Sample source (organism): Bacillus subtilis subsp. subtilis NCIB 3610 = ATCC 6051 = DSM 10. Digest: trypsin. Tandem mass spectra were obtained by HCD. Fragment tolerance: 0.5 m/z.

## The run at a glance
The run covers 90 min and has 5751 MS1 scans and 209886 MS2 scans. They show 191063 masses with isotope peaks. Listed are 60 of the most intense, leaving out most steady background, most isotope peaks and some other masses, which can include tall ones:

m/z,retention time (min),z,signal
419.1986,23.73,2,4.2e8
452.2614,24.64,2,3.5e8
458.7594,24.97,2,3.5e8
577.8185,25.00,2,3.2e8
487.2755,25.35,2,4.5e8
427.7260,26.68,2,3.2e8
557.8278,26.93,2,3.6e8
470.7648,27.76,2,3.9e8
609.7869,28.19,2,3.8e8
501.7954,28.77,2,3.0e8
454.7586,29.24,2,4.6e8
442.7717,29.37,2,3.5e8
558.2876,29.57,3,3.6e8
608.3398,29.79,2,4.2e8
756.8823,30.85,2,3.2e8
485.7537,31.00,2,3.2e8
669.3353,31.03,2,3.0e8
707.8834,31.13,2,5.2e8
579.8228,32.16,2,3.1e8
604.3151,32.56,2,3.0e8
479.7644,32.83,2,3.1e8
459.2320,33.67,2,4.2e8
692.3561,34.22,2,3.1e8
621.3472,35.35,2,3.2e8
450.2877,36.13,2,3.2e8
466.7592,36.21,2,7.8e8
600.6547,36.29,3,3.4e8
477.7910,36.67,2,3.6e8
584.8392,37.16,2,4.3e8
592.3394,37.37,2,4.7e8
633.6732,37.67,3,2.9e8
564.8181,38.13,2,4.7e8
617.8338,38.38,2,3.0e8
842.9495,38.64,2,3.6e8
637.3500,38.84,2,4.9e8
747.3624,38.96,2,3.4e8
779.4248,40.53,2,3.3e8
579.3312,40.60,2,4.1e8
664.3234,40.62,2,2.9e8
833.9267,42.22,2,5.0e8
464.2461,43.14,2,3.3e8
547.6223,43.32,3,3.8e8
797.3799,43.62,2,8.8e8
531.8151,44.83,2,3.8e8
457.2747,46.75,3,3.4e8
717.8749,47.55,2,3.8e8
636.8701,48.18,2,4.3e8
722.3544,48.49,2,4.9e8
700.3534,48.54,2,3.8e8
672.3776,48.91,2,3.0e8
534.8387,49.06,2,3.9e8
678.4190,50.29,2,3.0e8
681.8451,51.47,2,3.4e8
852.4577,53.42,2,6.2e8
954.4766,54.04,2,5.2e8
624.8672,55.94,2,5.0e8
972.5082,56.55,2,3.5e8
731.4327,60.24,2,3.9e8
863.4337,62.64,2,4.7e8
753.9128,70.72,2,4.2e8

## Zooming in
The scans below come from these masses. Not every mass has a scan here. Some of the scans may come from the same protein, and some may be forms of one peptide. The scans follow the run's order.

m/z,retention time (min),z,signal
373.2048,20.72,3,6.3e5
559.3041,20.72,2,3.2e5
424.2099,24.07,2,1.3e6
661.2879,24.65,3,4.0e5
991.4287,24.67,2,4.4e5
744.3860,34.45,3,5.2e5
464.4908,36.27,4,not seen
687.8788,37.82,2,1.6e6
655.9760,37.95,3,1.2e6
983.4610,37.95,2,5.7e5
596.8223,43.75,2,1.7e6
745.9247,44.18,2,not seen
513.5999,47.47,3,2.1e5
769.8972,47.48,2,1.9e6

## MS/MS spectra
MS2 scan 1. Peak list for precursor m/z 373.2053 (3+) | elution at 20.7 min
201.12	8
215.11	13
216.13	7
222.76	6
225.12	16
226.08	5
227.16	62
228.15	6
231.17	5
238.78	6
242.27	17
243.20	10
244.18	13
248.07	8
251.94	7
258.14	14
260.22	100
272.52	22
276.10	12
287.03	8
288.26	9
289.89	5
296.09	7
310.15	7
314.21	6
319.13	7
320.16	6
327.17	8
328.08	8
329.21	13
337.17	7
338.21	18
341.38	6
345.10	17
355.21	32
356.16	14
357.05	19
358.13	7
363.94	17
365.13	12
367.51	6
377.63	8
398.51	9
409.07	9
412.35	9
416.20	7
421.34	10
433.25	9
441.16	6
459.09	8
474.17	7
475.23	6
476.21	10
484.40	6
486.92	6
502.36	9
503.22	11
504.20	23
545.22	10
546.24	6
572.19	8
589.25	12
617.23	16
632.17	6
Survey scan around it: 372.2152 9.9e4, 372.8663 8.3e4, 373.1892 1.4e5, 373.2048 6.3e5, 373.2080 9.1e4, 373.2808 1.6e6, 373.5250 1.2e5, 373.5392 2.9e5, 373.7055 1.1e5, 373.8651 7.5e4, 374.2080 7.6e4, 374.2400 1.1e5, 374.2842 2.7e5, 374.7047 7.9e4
Assignment: LSHAYINATK
Confidence: firm
From: Polyketide biosynthesis malonyl-ACP decarboxylase PksF (pksF, P40804)
Fragment annotation:
201.12	8	b2
215.11	13	unassigned
216.13	7	unassigned
222.76	6	unassigned
225.12	16	unassigned
226.08	5	unassigned
227.16	62	unassigned
228.15	6	unassigned
231.17	5	unassigned
238.78	6	unassigned
242.27	17	unassigned
243.20	10	unassigned
244.18	13	unassigned
248.07	8	y2
251.94	7	unassigned
258.14	14	unassigned
260.22	100	unassigned
272.52	22	unassigned
276.10	12	unassigned
287.03	8	unassigned
288.26	9	unassigned
289.89	5	unassigned
296.09	7	unassigned
310.15	7	a3
314.21	6	unassigned
319.13	7	y3
320.16	6	unassigned
327.17	8	unassigned
328.08	8	unassigned
329.21	13	unassigned
337.17	7	unassigned
338.21	18	b3
341.38	6	unassigned
345.10	17	unassigned
355.21	32	y6 2+
356.16	14	unassigned
357.05	19	unassigned
358.13	7	unassigned
363.94	17	unassigned
365.13	12	unassigned
367.51	6	unassigned
377.63	8	unassigned
398.51	9	unassigned
409.07	9	unassigned
412.35	9	unassigned
416.20	7	unassigned
421.34	10	unassigned
433.25	9	y4
441.16	6	unassigned
459.09	8	unassigned
474.17	7	unassigned
475.23	6	unassigned
476.21	10	unassigned
484.40	6	unassigned
486.92	6	unassigned
502.36	9	unassigned
503.22	11	unassigned
504.20	23	unassigned
545.22	10	unassigned
546.24	6	unassigned
572.19	8	b5
589.25	12	unassigned
617.23	16	unassigned
632.17	6	unassigned

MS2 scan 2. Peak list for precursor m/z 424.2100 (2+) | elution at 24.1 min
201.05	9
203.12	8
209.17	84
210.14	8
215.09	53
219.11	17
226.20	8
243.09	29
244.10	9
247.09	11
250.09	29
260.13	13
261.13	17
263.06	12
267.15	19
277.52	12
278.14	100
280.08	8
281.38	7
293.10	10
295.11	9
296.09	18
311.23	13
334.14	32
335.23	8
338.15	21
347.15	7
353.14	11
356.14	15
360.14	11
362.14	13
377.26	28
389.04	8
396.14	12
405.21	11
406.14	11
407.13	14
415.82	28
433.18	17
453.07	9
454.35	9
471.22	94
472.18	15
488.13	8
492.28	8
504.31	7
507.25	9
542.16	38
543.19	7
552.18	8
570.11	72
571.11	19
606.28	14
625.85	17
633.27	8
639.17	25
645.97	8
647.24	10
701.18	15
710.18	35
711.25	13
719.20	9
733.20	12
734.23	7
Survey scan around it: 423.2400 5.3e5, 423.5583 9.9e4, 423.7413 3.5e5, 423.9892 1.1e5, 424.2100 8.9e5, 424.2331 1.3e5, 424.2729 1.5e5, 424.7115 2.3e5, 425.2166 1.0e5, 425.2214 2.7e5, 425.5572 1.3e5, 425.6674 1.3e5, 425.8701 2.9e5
Assignment: HAFDVMK
Confidence: firm
From: Polyketide biosynthesis malonyl-ACP decarboxylase PksF (pksF, P40804)
Fragment annotation:
201.05	9	unassigned
203.12	8	unassigned
209.17	84	b2
210.14	8	unassigned
215.09	53	unassigned
219.11	17	unassigned
226.20	8	unassigned
243.09	29	unassigned
244.10	9	unassigned
247.09	11	unassigned
250.09	29	unassigned
260.13	13	y2-H2O
261.13	17	y2-NH3
263.06	12	unassigned
267.15	19	unassigned
277.52	12	unassigned
278.14	100	y2
280.08	8	unassigned
281.38	7	unassigned
293.10	10	unassigned
295.11	9	unassigned
296.09	18	unassigned
311.23	13	unassigned
334.14	32	unassigned
335.23	8	unassigned
338.15	21	b3-H2O
347.15	7	unassigned
353.14	11	unassigned
356.14	15	b3
360.14	11	unassigned
362.14	13	unassigned
377.26	28	y3
389.04	8	unassigned
396.14	12	unassigned
405.21	11	unassigned
406.14	11	unassigned
407.13	14	unassigned
415.82	28	unassigned
433.18	17	unassigned
453.07	9	b4-H2O
454.35	9	unassigned
471.22	94	b4
472.18	15	b4 isotope
488.13	8	unassigned
492.28	8	y4
504.31	7	unassigned
507.25	9	unassigned
542.16	38	unassigned
543.19	7	unassigned
552.18	8	b5-H2O
570.11	72	b5
571.11	19	b5 isotope
606.28	14	unassigned
625.85	17	unassigned
633.27	8	unassigned
639.17	25	y5
645.97	8	unassigned
647.24	10	unassigned
701.18	15	b6
710.18	35	y6
711.25	13	y6 isotope
719.20	9	unassigned
733.20	12	unassigned
734.23	7	unassigned

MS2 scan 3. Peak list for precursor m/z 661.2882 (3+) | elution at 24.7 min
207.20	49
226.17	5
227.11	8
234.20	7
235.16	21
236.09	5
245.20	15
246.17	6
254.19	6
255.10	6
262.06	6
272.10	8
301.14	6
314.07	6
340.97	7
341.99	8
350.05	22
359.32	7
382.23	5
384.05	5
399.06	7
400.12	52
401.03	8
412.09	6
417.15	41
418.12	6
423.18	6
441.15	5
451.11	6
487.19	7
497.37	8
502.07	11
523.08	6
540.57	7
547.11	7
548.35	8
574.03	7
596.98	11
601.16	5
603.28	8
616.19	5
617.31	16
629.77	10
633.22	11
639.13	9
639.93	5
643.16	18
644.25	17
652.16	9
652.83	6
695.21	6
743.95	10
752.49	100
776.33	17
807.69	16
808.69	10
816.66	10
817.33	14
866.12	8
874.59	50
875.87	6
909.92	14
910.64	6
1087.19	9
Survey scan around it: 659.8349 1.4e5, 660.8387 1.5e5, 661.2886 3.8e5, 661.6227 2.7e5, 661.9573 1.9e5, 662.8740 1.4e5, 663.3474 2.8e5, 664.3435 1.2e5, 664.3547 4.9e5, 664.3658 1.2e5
Assignment: YADEPENAC(cam)RPFDQNR
Confidence: firm
From: Polyketide biosynthesis malonyl-ACP decarboxylase PksF (pksF, P40804)
Fragment annotation:
207.20	49	a2
226.17	5	unassigned
227.11	8	unassigned
234.20	7	unassigned
235.16	21	b2
236.09	5	unassigned
245.20	15	unassigned
246.17	6	unassigned
254.19	6	unassigned
255.10	6	unassigned
262.06	6	unassigned
272.10	8	y2-NH3
301.14	6	unassigned
314.07	6	unassigned
340.97	7	unassigned
341.99	8	unassigned
350.05	22	b3
359.32	7	unassigned
382.23	5	unassigned
384.05	5	unassigned
399.06	7	unassigned
400.12	52	y3-NH3
401.03	8	y3-NH3 isotope
412.09	6	unassigned
417.15	41	y3
418.12	6	y3 isotope
423.18	6	unassigned
441.15	5	unassigned
451.11	6	unassigned
487.19	7	unassigned
497.37	8	unassigned
502.07	11	y12 3+
523.08	6	unassigned
540.57	7	unassigned
547.11	7	unassigned
548.35	8	unassigned
574.03	7	unassigned
596.98	11	unassigned
601.16	5	unassigned
603.28	8	unassigned
616.19	5	unassigned
617.31	16	unassigned
629.77	10	unassigned
633.22	11	unassigned
639.13	9	y10 2+
639.93	5	unassigned
643.16	18	b11-H2O 2+
644.25	17	unassigned
652.16	9	b11 2+
652.83	6	unassigned
695.21	6	unassigned
743.95	10	unassigned
752.49	100	y12 2+
776.33	17	y6
807.69	16	unassigned
808.69	10	unassigned
816.66	10	unassigned
817.33	14	y13 2+
866.12	8	unassigned
874.59	50	y14 2+
875.87	6	unassigned
909.92	14	y15 2+
910.64	6	unassigned
1087.19	9	unassigned

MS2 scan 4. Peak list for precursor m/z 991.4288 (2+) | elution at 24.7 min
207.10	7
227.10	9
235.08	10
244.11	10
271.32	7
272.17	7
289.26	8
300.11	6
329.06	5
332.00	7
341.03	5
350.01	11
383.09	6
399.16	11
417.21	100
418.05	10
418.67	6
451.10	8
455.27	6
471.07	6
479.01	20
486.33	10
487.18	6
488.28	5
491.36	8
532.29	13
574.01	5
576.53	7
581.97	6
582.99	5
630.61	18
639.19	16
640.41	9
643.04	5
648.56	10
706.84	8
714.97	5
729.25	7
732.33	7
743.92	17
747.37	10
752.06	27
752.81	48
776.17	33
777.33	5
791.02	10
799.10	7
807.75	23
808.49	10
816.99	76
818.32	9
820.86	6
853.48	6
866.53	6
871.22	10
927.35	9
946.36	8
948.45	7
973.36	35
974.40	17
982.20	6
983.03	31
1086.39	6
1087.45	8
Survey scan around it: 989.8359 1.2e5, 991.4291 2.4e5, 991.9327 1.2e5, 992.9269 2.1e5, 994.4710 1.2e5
The same neutral mass as scan 3, at another charge and at about the same time. Shared peaks include that scan's b2, b3, y3, y6, y10 2+, y12 2+ and y13 2+.
Assignment: YADEPENAC(cam)RPFDQNR
Confidence: firm
From: Polyketide biosynthesis malonyl-ACP decarboxylase PksF (pksF, P40804)
Fragment annotation:
207.10	7	a2
227.10	9	unassigned
235.08	10	b2
244.11	10	unassigned
271.32	7	unassigned
272.17	7	unassigned
289.26	8	y2
300.11	6	unassigned
329.06	5	unassigned
332.00	7	b3-H2O
341.03	5	unassigned
350.01	11	b3
383.09	6	unassigned
399.16	11	y3-H2O
417.21	100	y3
418.05	10	y3 isotope
418.67	6	unassigned
451.10	8	a4
455.27	6	unassigned
471.07	6	unassigned
479.01	20	b4
486.33	10	unassigned
487.18	6	unassigned
488.28	5	unassigned
491.36	8	unassigned
532.29	13	y4
574.01	5	unassigned
576.53	7	unassigned
581.97	6	unassigned
582.99	5	unassigned
630.61	18	unassigned
639.19	16	y10 2+
640.41	9	unassigned
643.04	5	unassigned
648.56	10	unassigned
706.84	8	unassigned
714.97	5	unassigned
729.25	7	unassigned
732.33	7	unassigned
743.92	17	unassigned
747.37	10	unassigned
752.06	27	unassigned
752.81	48	y12 2+
776.17	33	y6
777.33	5	y6 isotope
791.02	10	unassigned
799.10	7	unassigned
807.75	23	unassigned
808.49	10	unassigned
816.99	76	y13 2+
818.32	9	unassigned
820.86	6	unassigned
853.48	6	unassigned
866.53	6	unassigned
871.22	10	unassigned
927.35	9	unassigned
946.36	8	unassigned
948.45	7	unassigned
973.36	35	unassigned
974.40	17	unassigned
982.20	6	unassigned
983.03	31	unassigned
1086.39	6	unassigned
1087.45	8	unassigned

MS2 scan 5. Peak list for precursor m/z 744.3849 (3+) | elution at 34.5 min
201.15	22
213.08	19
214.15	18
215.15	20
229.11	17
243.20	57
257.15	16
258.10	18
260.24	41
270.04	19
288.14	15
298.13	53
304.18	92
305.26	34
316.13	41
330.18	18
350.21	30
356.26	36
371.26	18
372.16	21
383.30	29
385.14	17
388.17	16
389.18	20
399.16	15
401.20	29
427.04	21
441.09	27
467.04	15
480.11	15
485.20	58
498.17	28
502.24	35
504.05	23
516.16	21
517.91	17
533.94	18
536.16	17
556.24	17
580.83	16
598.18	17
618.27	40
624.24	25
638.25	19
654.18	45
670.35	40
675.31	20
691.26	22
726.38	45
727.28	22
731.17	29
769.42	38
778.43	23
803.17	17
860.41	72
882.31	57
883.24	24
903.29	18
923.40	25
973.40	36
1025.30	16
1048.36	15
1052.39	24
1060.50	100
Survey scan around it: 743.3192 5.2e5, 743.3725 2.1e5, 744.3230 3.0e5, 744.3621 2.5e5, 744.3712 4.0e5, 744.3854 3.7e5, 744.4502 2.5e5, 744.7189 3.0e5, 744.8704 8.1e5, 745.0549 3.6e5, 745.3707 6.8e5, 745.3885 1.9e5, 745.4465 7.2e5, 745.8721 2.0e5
Assignment: LDGNRNPDPSLEGEIHVIQK
Confidence: firm
From: Polyketide biosynthesis malonyl-ACP decarboxylase PksF (pksF, P40804)
Fragment annotation:
201.15	22	unassigned
213.08	19	unassigned
214.15	18	unassigned
215.15	20	unassigned
229.11	17	b2
243.20	57	unassigned
257.15	16	y2-H2O
258.10	18	a3 or y2-NH3
260.24	41	unassigned
270.04	19	unassigned
288.14	15	unassigned
298.13	53	unassigned
304.18	92	unassigned
305.26	34	unassigned
316.13	41	unassigned
330.18	18	unassigned
350.21	30	unassigned
356.26	36	unassigned
371.26	18	unassigned
372.16	21	a4
383.30	29	unassigned
385.14	17	unassigned
388.17	16	y3
389.18	20	unassigned
399.16	15	unassigned
401.20	29	unassigned
427.04	21	unassigned
441.09	27	unassigned
467.04	15	unassigned
480.11	15	unassigned
485.20	58	unassigned
498.17	28	unassigned
502.24	35	unassigned
504.05	23	unassigned
516.16	21	unassigned
517.91	17	unassigned
533.94	18	b10 2+
536.16	17	unassigned
556.24	17	b5
580.83	16	unassigned
598.18	17	unassigned
618.27	40	unassigned
624.24	25	y5
638.25	19	unassigned
654.18	45	unassigned
670.35	40	b6
675.31	20	y12 2+
691.26	22	unassigned
726.38	45	unassigned
727.28	22	unassigned
731.17	29	unassigned
769.42	38	unassigned
778.43	23	unassigned
803.17	17	unassigned
860.41	72	unassigned
882.31	57	b8
883.24	24	b8 isotope
903.29	18	unassigned
923.40	25	y8
973.40	36	y17 2+
1025.30	16	unassigned
1048.36	15	unassigned
1052.39	24	y9
1060.50	100	unassigned

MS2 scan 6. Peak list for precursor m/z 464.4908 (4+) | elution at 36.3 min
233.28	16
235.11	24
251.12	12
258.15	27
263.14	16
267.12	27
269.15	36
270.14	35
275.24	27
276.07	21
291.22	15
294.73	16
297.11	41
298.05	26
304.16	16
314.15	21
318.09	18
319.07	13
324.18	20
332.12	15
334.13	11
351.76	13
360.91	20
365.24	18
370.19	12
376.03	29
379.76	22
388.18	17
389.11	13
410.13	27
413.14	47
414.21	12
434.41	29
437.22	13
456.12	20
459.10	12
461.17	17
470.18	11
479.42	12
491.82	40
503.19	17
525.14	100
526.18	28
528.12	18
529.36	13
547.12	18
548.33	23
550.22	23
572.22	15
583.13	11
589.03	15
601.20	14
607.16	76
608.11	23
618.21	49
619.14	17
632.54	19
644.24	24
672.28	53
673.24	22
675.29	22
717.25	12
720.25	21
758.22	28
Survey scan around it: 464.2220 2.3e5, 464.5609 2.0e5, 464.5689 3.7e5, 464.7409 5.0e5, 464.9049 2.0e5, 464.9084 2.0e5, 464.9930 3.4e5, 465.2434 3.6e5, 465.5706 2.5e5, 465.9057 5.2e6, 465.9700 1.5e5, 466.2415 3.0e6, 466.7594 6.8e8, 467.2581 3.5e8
Assignment: no confident match

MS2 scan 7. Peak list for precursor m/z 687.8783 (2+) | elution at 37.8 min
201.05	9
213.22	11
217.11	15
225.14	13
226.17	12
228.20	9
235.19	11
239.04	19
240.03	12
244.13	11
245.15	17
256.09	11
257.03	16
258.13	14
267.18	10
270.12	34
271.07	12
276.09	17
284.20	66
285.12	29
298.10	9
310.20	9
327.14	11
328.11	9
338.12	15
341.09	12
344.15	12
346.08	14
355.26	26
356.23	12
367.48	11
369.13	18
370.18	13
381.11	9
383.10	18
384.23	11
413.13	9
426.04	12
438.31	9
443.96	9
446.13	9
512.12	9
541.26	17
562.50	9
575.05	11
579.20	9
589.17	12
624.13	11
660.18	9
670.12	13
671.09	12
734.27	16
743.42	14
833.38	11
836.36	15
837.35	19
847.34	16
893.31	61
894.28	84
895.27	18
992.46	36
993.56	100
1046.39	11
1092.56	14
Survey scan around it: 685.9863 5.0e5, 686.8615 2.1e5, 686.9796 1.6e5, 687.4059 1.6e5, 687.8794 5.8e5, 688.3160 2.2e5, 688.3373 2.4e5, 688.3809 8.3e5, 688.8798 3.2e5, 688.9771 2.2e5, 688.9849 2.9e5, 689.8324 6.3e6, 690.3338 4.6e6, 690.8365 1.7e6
Assignment: IGLVVGGSNFQQR
Confidence: good
From: Polyketide biosynthesis malonyl-ACP decarboxylase PksF (pksF, P40804)
Fragment annotation:
201.05	9	unassigned
213.22	11	unassigned
217.11	15	unassigned
225.14	13	unassigned
226.17	12	unassigned
228.20	9	unassigned
235.19	11	unassigned
239.04	19	unassigned
240.03	12	unassigned
244.13	11	unassigned
245.15	17	unassigned
256.09	11	a3
257.03	16	unassigned
258.13	14	unassigned
267.18	10	unassigned
270.12	34	unassigned
271.07	12	unassigned
276.09	17	unassigned
284.20	66	b3
285.12	29	unassigned
298.10	9	unassigned
310.20	9	unassigned
327.14	11	unassigned
328.11	9	unassigned
338.12	15	unassigned
341.09	12	unassigned
344.15	12	unassigned
346.08	14	unassigned
355.26	26	a4
356.23	12	unassigned
367.48	11	unassigned
369.13	18	unassigned
370.18	13	unassigned
381.11	9	unassigned
383.10	18	b4
384.23	11	unassigned
413.13	9	unassigned
426.04	12	unassigned
438.31	9	unassigned
443.96	9	unassigned
446.13	9	unassigned
512.12	9	unassigned
541.26	17	unassigned
562.50	9	unassigned
575.05	11	unassigned
579.20	9	unassigned
589.17	12	unassigned
624.13	11	unassigned
660.18	9	unassigned
670.12	13	unassigned
671.09	12	unassigned
734.27	16	unassigned
743.42	14	unassigned
833.38	11	unassigned
836.36	15	y7
837.35	19	unassigned
847.34	16	unassigned
893.31	61	y8
894.28	84	unassigned
895.27	18	unassigned
992.46	36	y9
993.56	100	unassigned
1046.39	11	unassigned
1092.56	14	unassigned

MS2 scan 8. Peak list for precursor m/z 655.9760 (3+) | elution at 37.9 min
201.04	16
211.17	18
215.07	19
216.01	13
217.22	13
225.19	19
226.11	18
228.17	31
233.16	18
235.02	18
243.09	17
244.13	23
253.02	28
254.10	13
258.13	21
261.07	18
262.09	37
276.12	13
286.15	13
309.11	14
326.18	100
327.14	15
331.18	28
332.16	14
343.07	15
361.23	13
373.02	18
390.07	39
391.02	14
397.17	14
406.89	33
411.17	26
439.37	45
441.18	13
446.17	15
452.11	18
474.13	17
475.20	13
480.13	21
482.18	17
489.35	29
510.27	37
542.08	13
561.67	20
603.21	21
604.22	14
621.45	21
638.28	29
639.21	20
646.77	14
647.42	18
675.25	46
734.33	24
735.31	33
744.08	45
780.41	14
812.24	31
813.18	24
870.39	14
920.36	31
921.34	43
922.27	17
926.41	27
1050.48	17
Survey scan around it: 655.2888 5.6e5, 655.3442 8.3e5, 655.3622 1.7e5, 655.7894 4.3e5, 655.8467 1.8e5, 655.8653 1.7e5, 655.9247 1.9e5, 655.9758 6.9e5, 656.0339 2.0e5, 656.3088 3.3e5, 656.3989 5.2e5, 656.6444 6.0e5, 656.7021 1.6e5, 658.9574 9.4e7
Assignment: NLDHPIDDSFHWVNEK
Confidence: firm
From: Polyketide biosynthesis malonyl-ACP decarboxylase PksF (pksF, P40804)
Fragment annotation:
201.04	16	unassigned
211.17	18	unassigned
215.07	19	unassigned
216.01	13	unassigned
217.22	13	unassigned
225.19	19	unassigned
226.11	18	unassigned
228.17	31	b2
233.16	18	unassigned
235.02	18	unassigned
243.09	17	unassigned
244.13	23	unassigned
253.02	28	unassigned
254.10	13	unassigned
258.13	21	unassigned
261.07	18	unassigned
262.09	37	unassigned
276.12	13	y2
286.15	13	unassigned
309.11	14	unassigned
326.18	100	unassigned
327.14	15	unassigned
331.18	28	unassigned
332.16	14	unassigned
343.07	15	b3
361.23	13	unassigned
373.02	18	unassigned
390.07	39	y3
391.02	14	y3 isotope
397.17	14	unassigned
406.89	33	y6 2+
411.17	26	unassigned
439.37	45	unassigned
441.18	13	unassigned
446.17	15	unassigned
452.11	18	unassigned
474.13	17	unassigned
475.20	13	unassigned
480.13	21	b4
482.18	17	unassigned
489.35	29	unassigned
510.27	37	unassigned
542.08	13	unassigned
561.67	20	unassigned
603.21	21	unassigned
604.22	14	unassigned
621.45	21	unassigned
638.28	29	unassigned
639.21	20	unassigned
646.77	14	unassigned
647.42	18	unassigned
675.25	46	y5
734.33	24	unassigned
735.31	33	unassigned
744.08	45	y12 2+
780.41	14	unassigned
812.24	31	y6 or y13 2+
813.18	24	unassigned
870.39	14	unassigned
920.36	31	b8
921.34	43	unassigned
922.27	17	unassigned
926.41	27	y15 2+
1050.48	17	unassigned

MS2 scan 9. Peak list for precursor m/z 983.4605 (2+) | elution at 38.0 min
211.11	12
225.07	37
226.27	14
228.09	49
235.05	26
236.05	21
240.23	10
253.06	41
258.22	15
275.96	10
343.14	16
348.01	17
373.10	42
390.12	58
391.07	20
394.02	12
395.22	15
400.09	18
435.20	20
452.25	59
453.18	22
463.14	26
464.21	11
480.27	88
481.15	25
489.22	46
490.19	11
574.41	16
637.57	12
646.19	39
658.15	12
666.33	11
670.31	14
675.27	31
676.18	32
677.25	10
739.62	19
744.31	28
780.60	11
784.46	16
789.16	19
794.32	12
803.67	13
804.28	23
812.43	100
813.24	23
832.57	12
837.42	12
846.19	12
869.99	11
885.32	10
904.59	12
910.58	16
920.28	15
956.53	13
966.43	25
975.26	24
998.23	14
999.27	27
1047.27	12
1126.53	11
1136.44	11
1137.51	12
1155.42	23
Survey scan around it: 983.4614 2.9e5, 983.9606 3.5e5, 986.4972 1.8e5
Same neutral mass as scan 8, in a different charge state and at about the same time. The peaks in common include that scan's b2, b3, b4, b8, y3 and y5.
Assignment: NLDHPIDDSFHWVNEK
Confidence: firm
From: Polyketide biosynthesis malonyl-ACP decarboxylase PksF (pksF, P40804)
Fragment annotation:
211.11	12	b2-NH3
225.07	37	unassigned
226.27	14	unassigned
228.09	49	b2
235.05	26	unassigned
236.05	21	unassigned
240.23	10	unassigned
253.06	41	unassigned
258.22	15	unassigned
275.96	10	unassigned
343.14	16	b3
348.01	17	unassigned
373.10	42	y3-NH3
390.12	58	y3
391.07	20	y3 isotope
394.02	12	unassigned
395.22	15	unassigned
400.09	18	unassigned
435.20	20	unassigned
452.25	59	unassigned
453.18	22	unassigned
463.14	26	b4-NH3
464.21	11	b4-NH3 isotope
480.27	88	b4
481.15	25	b4 isotope
489.22	46	y4
490.19	11	y4 isotope
574.41	16	unassigned
637.57	12	unassigned
646.19	39	b11 2+
658.15	12	unassigned
666.33	11	unassigned
670.31	14	unassigned
675.27	31	y5
676.18	32	unassigned
677.25	10	unassigned
739.62	19	unassigned
744.31	28	unassigned
780.60	11	unassigned
784.46	16	unassigned
789.16	19	unassigned
794.32	12	y6-H2O
803.67	13	unassigned
804.28	23	unassigned
812.43	100	y6
813.24	23	y6 isotope
832.57	12	unassigned
837.42	12	unassigned
846.19	12	unassigned
869.99	11	y14 2+
885.32	10	unassigned
904.59	12	unassigned
910.58	16	unassigned
920.28	15	b8
956.53	13	unassigned
966.43	25	unassigned
975.26	24	unassigned
998.23	14	unassigned
999.27	27	unassigned
1047.27	12	unassigned
1126.53	11	a10
1136.44	11	b10-H2O
1137.51	12	b10-NH3
1155.42	23	unassigned

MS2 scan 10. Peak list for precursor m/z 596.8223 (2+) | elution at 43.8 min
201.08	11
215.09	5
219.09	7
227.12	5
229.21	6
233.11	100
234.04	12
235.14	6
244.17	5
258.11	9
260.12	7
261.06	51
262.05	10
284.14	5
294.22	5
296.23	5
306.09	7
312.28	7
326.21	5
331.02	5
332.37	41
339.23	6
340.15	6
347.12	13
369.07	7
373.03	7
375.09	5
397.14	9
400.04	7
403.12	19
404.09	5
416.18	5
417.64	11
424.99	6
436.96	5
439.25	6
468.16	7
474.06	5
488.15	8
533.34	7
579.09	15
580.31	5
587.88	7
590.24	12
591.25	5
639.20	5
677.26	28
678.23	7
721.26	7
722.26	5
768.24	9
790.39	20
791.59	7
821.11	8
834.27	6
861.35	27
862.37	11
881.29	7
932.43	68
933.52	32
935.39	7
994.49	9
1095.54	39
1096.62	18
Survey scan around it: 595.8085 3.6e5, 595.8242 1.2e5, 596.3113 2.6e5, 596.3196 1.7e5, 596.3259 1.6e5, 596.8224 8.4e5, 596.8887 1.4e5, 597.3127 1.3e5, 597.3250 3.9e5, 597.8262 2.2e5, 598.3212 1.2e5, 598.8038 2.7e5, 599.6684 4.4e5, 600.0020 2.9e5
Assignment: PYAALSGWSIK
Confidence: firm
From: Polyketide biosynthesis malonyl-ACP decarboxylase PksF (pksF, P40804)
Fragment annotation:
201.08	11	unassigned
215.09	5	unassigned
219.09	7	unassigned
227.12	5	unassigned
229.21	6	unassigned
233.11	100	a2
234.04	12	unassigned
235.14	6	unassigned
244.17	5	unassigned
258.11	9	unassigned
260.12	7	y2
261.06	51	b2
262.05	10	unassigned
284.14	5	unassigned
294.22	5	unassigned
296.23	5	unassigned
306.09	7	unassigned
312.28	7	unassigned
326.21	5	unassigned
331.02	5	unassigned
332.37	41	unassigned
339.23	6	y6 2+
340.15	6	unassigned
347.12	13	y3
369.07	7	unassigned
373.03	7	unassigned
375.09	5	a4
397.14	9	unassigned
400.04	7	unassigned
403.12	19	b4
404.09	5	b4 isotope
416.18	5	unassigned
417.64	11	unassigned
424.99	6	unassigned
436.96	5	unassigned
439.25	6	unassigned
468.16	7	unassigned
474.06	5	unassigned
488.15	8	unassigned
533.34	7	y4
579.09	15	unassigned
580.31	5	unassigned
587.88	7	precursor-H2O 2+
590.24	12	y5
591.25	5	y5 isotope
639.20	5	unassigned
677.26	28	y6
678.23	7	y6 isotope
721.26	7	unassigned
722.26	5	unassigned
768.24	9	unassigned
790.39	20	y7
791.59	7	y7 isotope
821.11	8	unassigned
834.27	6	unassigned
861.35	27	y8
862.37	11	y8 isotope
881.29	7	unassigned
932.43	68	y9
933.52	32	y9 isotope
935.39	7	unassigned
994.49	9	unassigned
1095.54	39	y10
1096.62	18	y10 isotope

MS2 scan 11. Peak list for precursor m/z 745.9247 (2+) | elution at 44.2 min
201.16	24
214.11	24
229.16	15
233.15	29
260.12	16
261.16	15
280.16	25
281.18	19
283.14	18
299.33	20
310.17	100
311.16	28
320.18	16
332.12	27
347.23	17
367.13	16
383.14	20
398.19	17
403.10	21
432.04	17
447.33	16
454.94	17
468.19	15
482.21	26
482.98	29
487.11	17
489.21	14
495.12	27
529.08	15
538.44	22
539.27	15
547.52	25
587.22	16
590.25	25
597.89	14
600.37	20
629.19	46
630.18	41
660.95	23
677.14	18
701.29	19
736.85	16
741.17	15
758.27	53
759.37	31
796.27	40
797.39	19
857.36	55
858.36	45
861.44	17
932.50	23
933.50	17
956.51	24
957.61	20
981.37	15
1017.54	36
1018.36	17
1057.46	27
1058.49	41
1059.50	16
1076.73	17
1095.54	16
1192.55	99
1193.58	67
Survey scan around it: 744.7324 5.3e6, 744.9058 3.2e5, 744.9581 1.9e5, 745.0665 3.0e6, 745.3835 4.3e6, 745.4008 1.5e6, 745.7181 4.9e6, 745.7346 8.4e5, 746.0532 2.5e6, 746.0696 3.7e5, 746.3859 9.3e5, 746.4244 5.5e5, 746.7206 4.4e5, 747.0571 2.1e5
Relative to scan 10, the neutral mass is about 298.20 Da heavier. Shared peaks include scan 10's y2, y3, y5, y6, y8, y9 and y10. Moved by the same mass: that scan's b4 to 701.29 (b7 here).
Assignment: GLKPYAALSGWSIK
Confidence: firm
From: Polyketide biosynthesis malonyl-ACP decarboxylase PksF (pksF, P40804)
Fragment annotation:
201.16	24	unassigned
214.11	24	unassigned
229.16	15	unassigned
233.15	29	unassigned
260.12	16	y2
261.16	15	unassigned
280.16	25	unassigned
281.18	19	unassigned
283.14	18	unassigned
299.33	20	b3
310.17	100	unassigned
311.16	28	unassigned
320.18	16	unassigned
332.12	27	unassigned
347.23	17	y3
367.13	16	unassigned
383.14	20	unassigned
398.19	17	unassigned
403.10	21	unassigned
432.04	17	unassigned
447.33	16	unassigned
454.94	17	unassigned
468.19	15	unassigned
482.21	26	unassigned
482.98	29	unassigned
487.11	17	unassigned
489.21	14	unassigned
495.12	27	unassigned
529.08	15	unassigned
538.44	22	unassigned
539.27	15	unassigned
547.52	25	unassigned
587.22	16	unassigned
590.25	25	y5
597.89	14	unassigned
600.37	20	unassigned
629.19	46	unassigned
630.18	41	unassigned
660.95	23	y12 2+
677.14	18	y6
701.29	19	b7
736.85	16	precursor-H2O 2+
741.17	15	unassigned
758.27	53	unassigned
759.37	31	unassigned
796.27	40	unassigned
797.39	19	unassigned
857.36	55	unassigned
858.36	45	unassigned
861.44	17	y8
932.50	23	y9
933.50	17	y9 isotope
956.51	24	unassigned
957.61	20	unassigned
981.37	15	unassigned
1017.54	36	unassigned
1018.36	17	unassigned
1057.46	27	unassigned
1058.49	41	unassigned
1059.50	16	unassigned
1076.73	17	unassigned
1095.54	16	y10
1192.55	99	y11
1193.58	67	y11 isotope

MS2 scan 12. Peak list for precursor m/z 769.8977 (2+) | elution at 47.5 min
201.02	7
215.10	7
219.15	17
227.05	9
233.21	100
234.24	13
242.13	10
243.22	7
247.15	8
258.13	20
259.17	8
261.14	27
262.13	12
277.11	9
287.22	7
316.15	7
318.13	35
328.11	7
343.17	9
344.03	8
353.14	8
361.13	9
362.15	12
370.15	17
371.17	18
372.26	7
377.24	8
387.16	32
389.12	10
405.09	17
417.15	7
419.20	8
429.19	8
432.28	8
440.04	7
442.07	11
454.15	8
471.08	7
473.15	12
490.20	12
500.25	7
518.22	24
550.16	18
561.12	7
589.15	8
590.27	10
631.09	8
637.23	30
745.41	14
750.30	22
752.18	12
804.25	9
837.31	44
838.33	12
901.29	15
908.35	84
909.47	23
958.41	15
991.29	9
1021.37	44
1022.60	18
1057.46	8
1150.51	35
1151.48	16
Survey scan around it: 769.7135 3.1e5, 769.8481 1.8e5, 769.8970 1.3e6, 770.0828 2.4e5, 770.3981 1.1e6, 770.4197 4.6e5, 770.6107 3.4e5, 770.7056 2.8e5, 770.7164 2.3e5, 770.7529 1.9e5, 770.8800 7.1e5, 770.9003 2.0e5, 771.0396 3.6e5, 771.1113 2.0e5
Assignment: FIGAEIASLSYPDR
Confidence: firm
From: Polyketide biosynthesis malonyl-ACP decarboxylase PksF (pksF, P40804)
Fragment annotation:
201.02	7	unassigned
215.10	7	unassigned
219.15	17	unassigned
227.05	9	unassigned
233.21	100	a2
234.24	13	unassigned
242.13	10	unassigned
243.22	7	unassigned
247.15	8	unassigned
258.13	20	unassigned
259.17	8	unassigned
261.14	27	b2
262.13	12	unassigned
277.11	9	unassigned
287.22	7	unassigned
316.15	7	unassigned
318.13	35	b3
328.11	7	unassigned
343.17	9	unassigned
344.03	8	unassigned
353.14	8	unassigned
361.13	9	a4
362.15	12	unassigned
370.15	17	y3-NH3
371.17	18	b4-H2O
372.26	7	unassigned
377.24	8	unassigned
387.16	32	y3
389.12	10	b4
405.09	17	unassigned
417.15	7	unassigned
419.20	8	y7 2+
429.19	8	unassigned
432.28	8	unassigned
440.04	7	unassigned
442.07	11	unassigned
454.15	8	unassigned
471.08	7	unassigned
473.15	12	unassigned
490.20	12	a5
500.25	7	b5-H2O
518.22	24	b5
550.16	18	y4
561.12	7	unassigned
589.15	8	unassigned
590.27	10	unassigned
631.09	8	unassigned
637.23	30	y5
745.41	14	unassigned
750.30	22	y6
752.18	12	unassigned
804.25	9	unassigned
837.31	44	y7
838.33	12	y7 isotope
901.29	15	unassigned
908.35	84	y8
909.47	23	y8 isotope
958.41	15	unassigned
991.29	9	unassigned
1021.37	44	y9
1022.60	18	unassigned
1057.46	8	unassigned
1150.51	35	y10
1151.48	16	y10 isotope

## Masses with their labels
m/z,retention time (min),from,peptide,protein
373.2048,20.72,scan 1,LSHAYINATK,pksF
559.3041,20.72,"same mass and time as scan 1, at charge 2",LSHAYINATK,pksF
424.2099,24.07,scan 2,HAFDVMK,pksF
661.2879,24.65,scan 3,YADEPENAC(cam)RPFDQNR,pksF
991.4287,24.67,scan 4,YADEPENAC(cam)RPFDQNR,pksF
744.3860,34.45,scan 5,LDGNRNPDPSLEGEIHVIQK,pksF
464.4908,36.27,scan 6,not assigned,-
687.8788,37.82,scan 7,IGLVVGGSNFQQR,pksF
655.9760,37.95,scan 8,NLDHPIDDSFHWVNEK,pksF
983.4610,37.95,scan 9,NLDHPIDDSFHWVNEK,pksF
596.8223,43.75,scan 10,PYAALSGWSIK,pksF
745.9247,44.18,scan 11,GLKPYAALSGWSIK,pksF
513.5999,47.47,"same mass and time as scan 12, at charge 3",FIGAEIASLSYPDR,pksF
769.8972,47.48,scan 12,FIGAEIASLSYPDR,pksF

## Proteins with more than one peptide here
- Scans 1, 2, 3, 4, 5, 7, 8, 9, 10, 11 and 12: 9 peptides of Polyketide biosynthesis malonyl-ACP decarboxylase PksF (pksF, P40804). These scans cover residues 36-42, 52-65, 102-114, 214-229, 253-286, 324-333 and 365-380 of its 415 residues.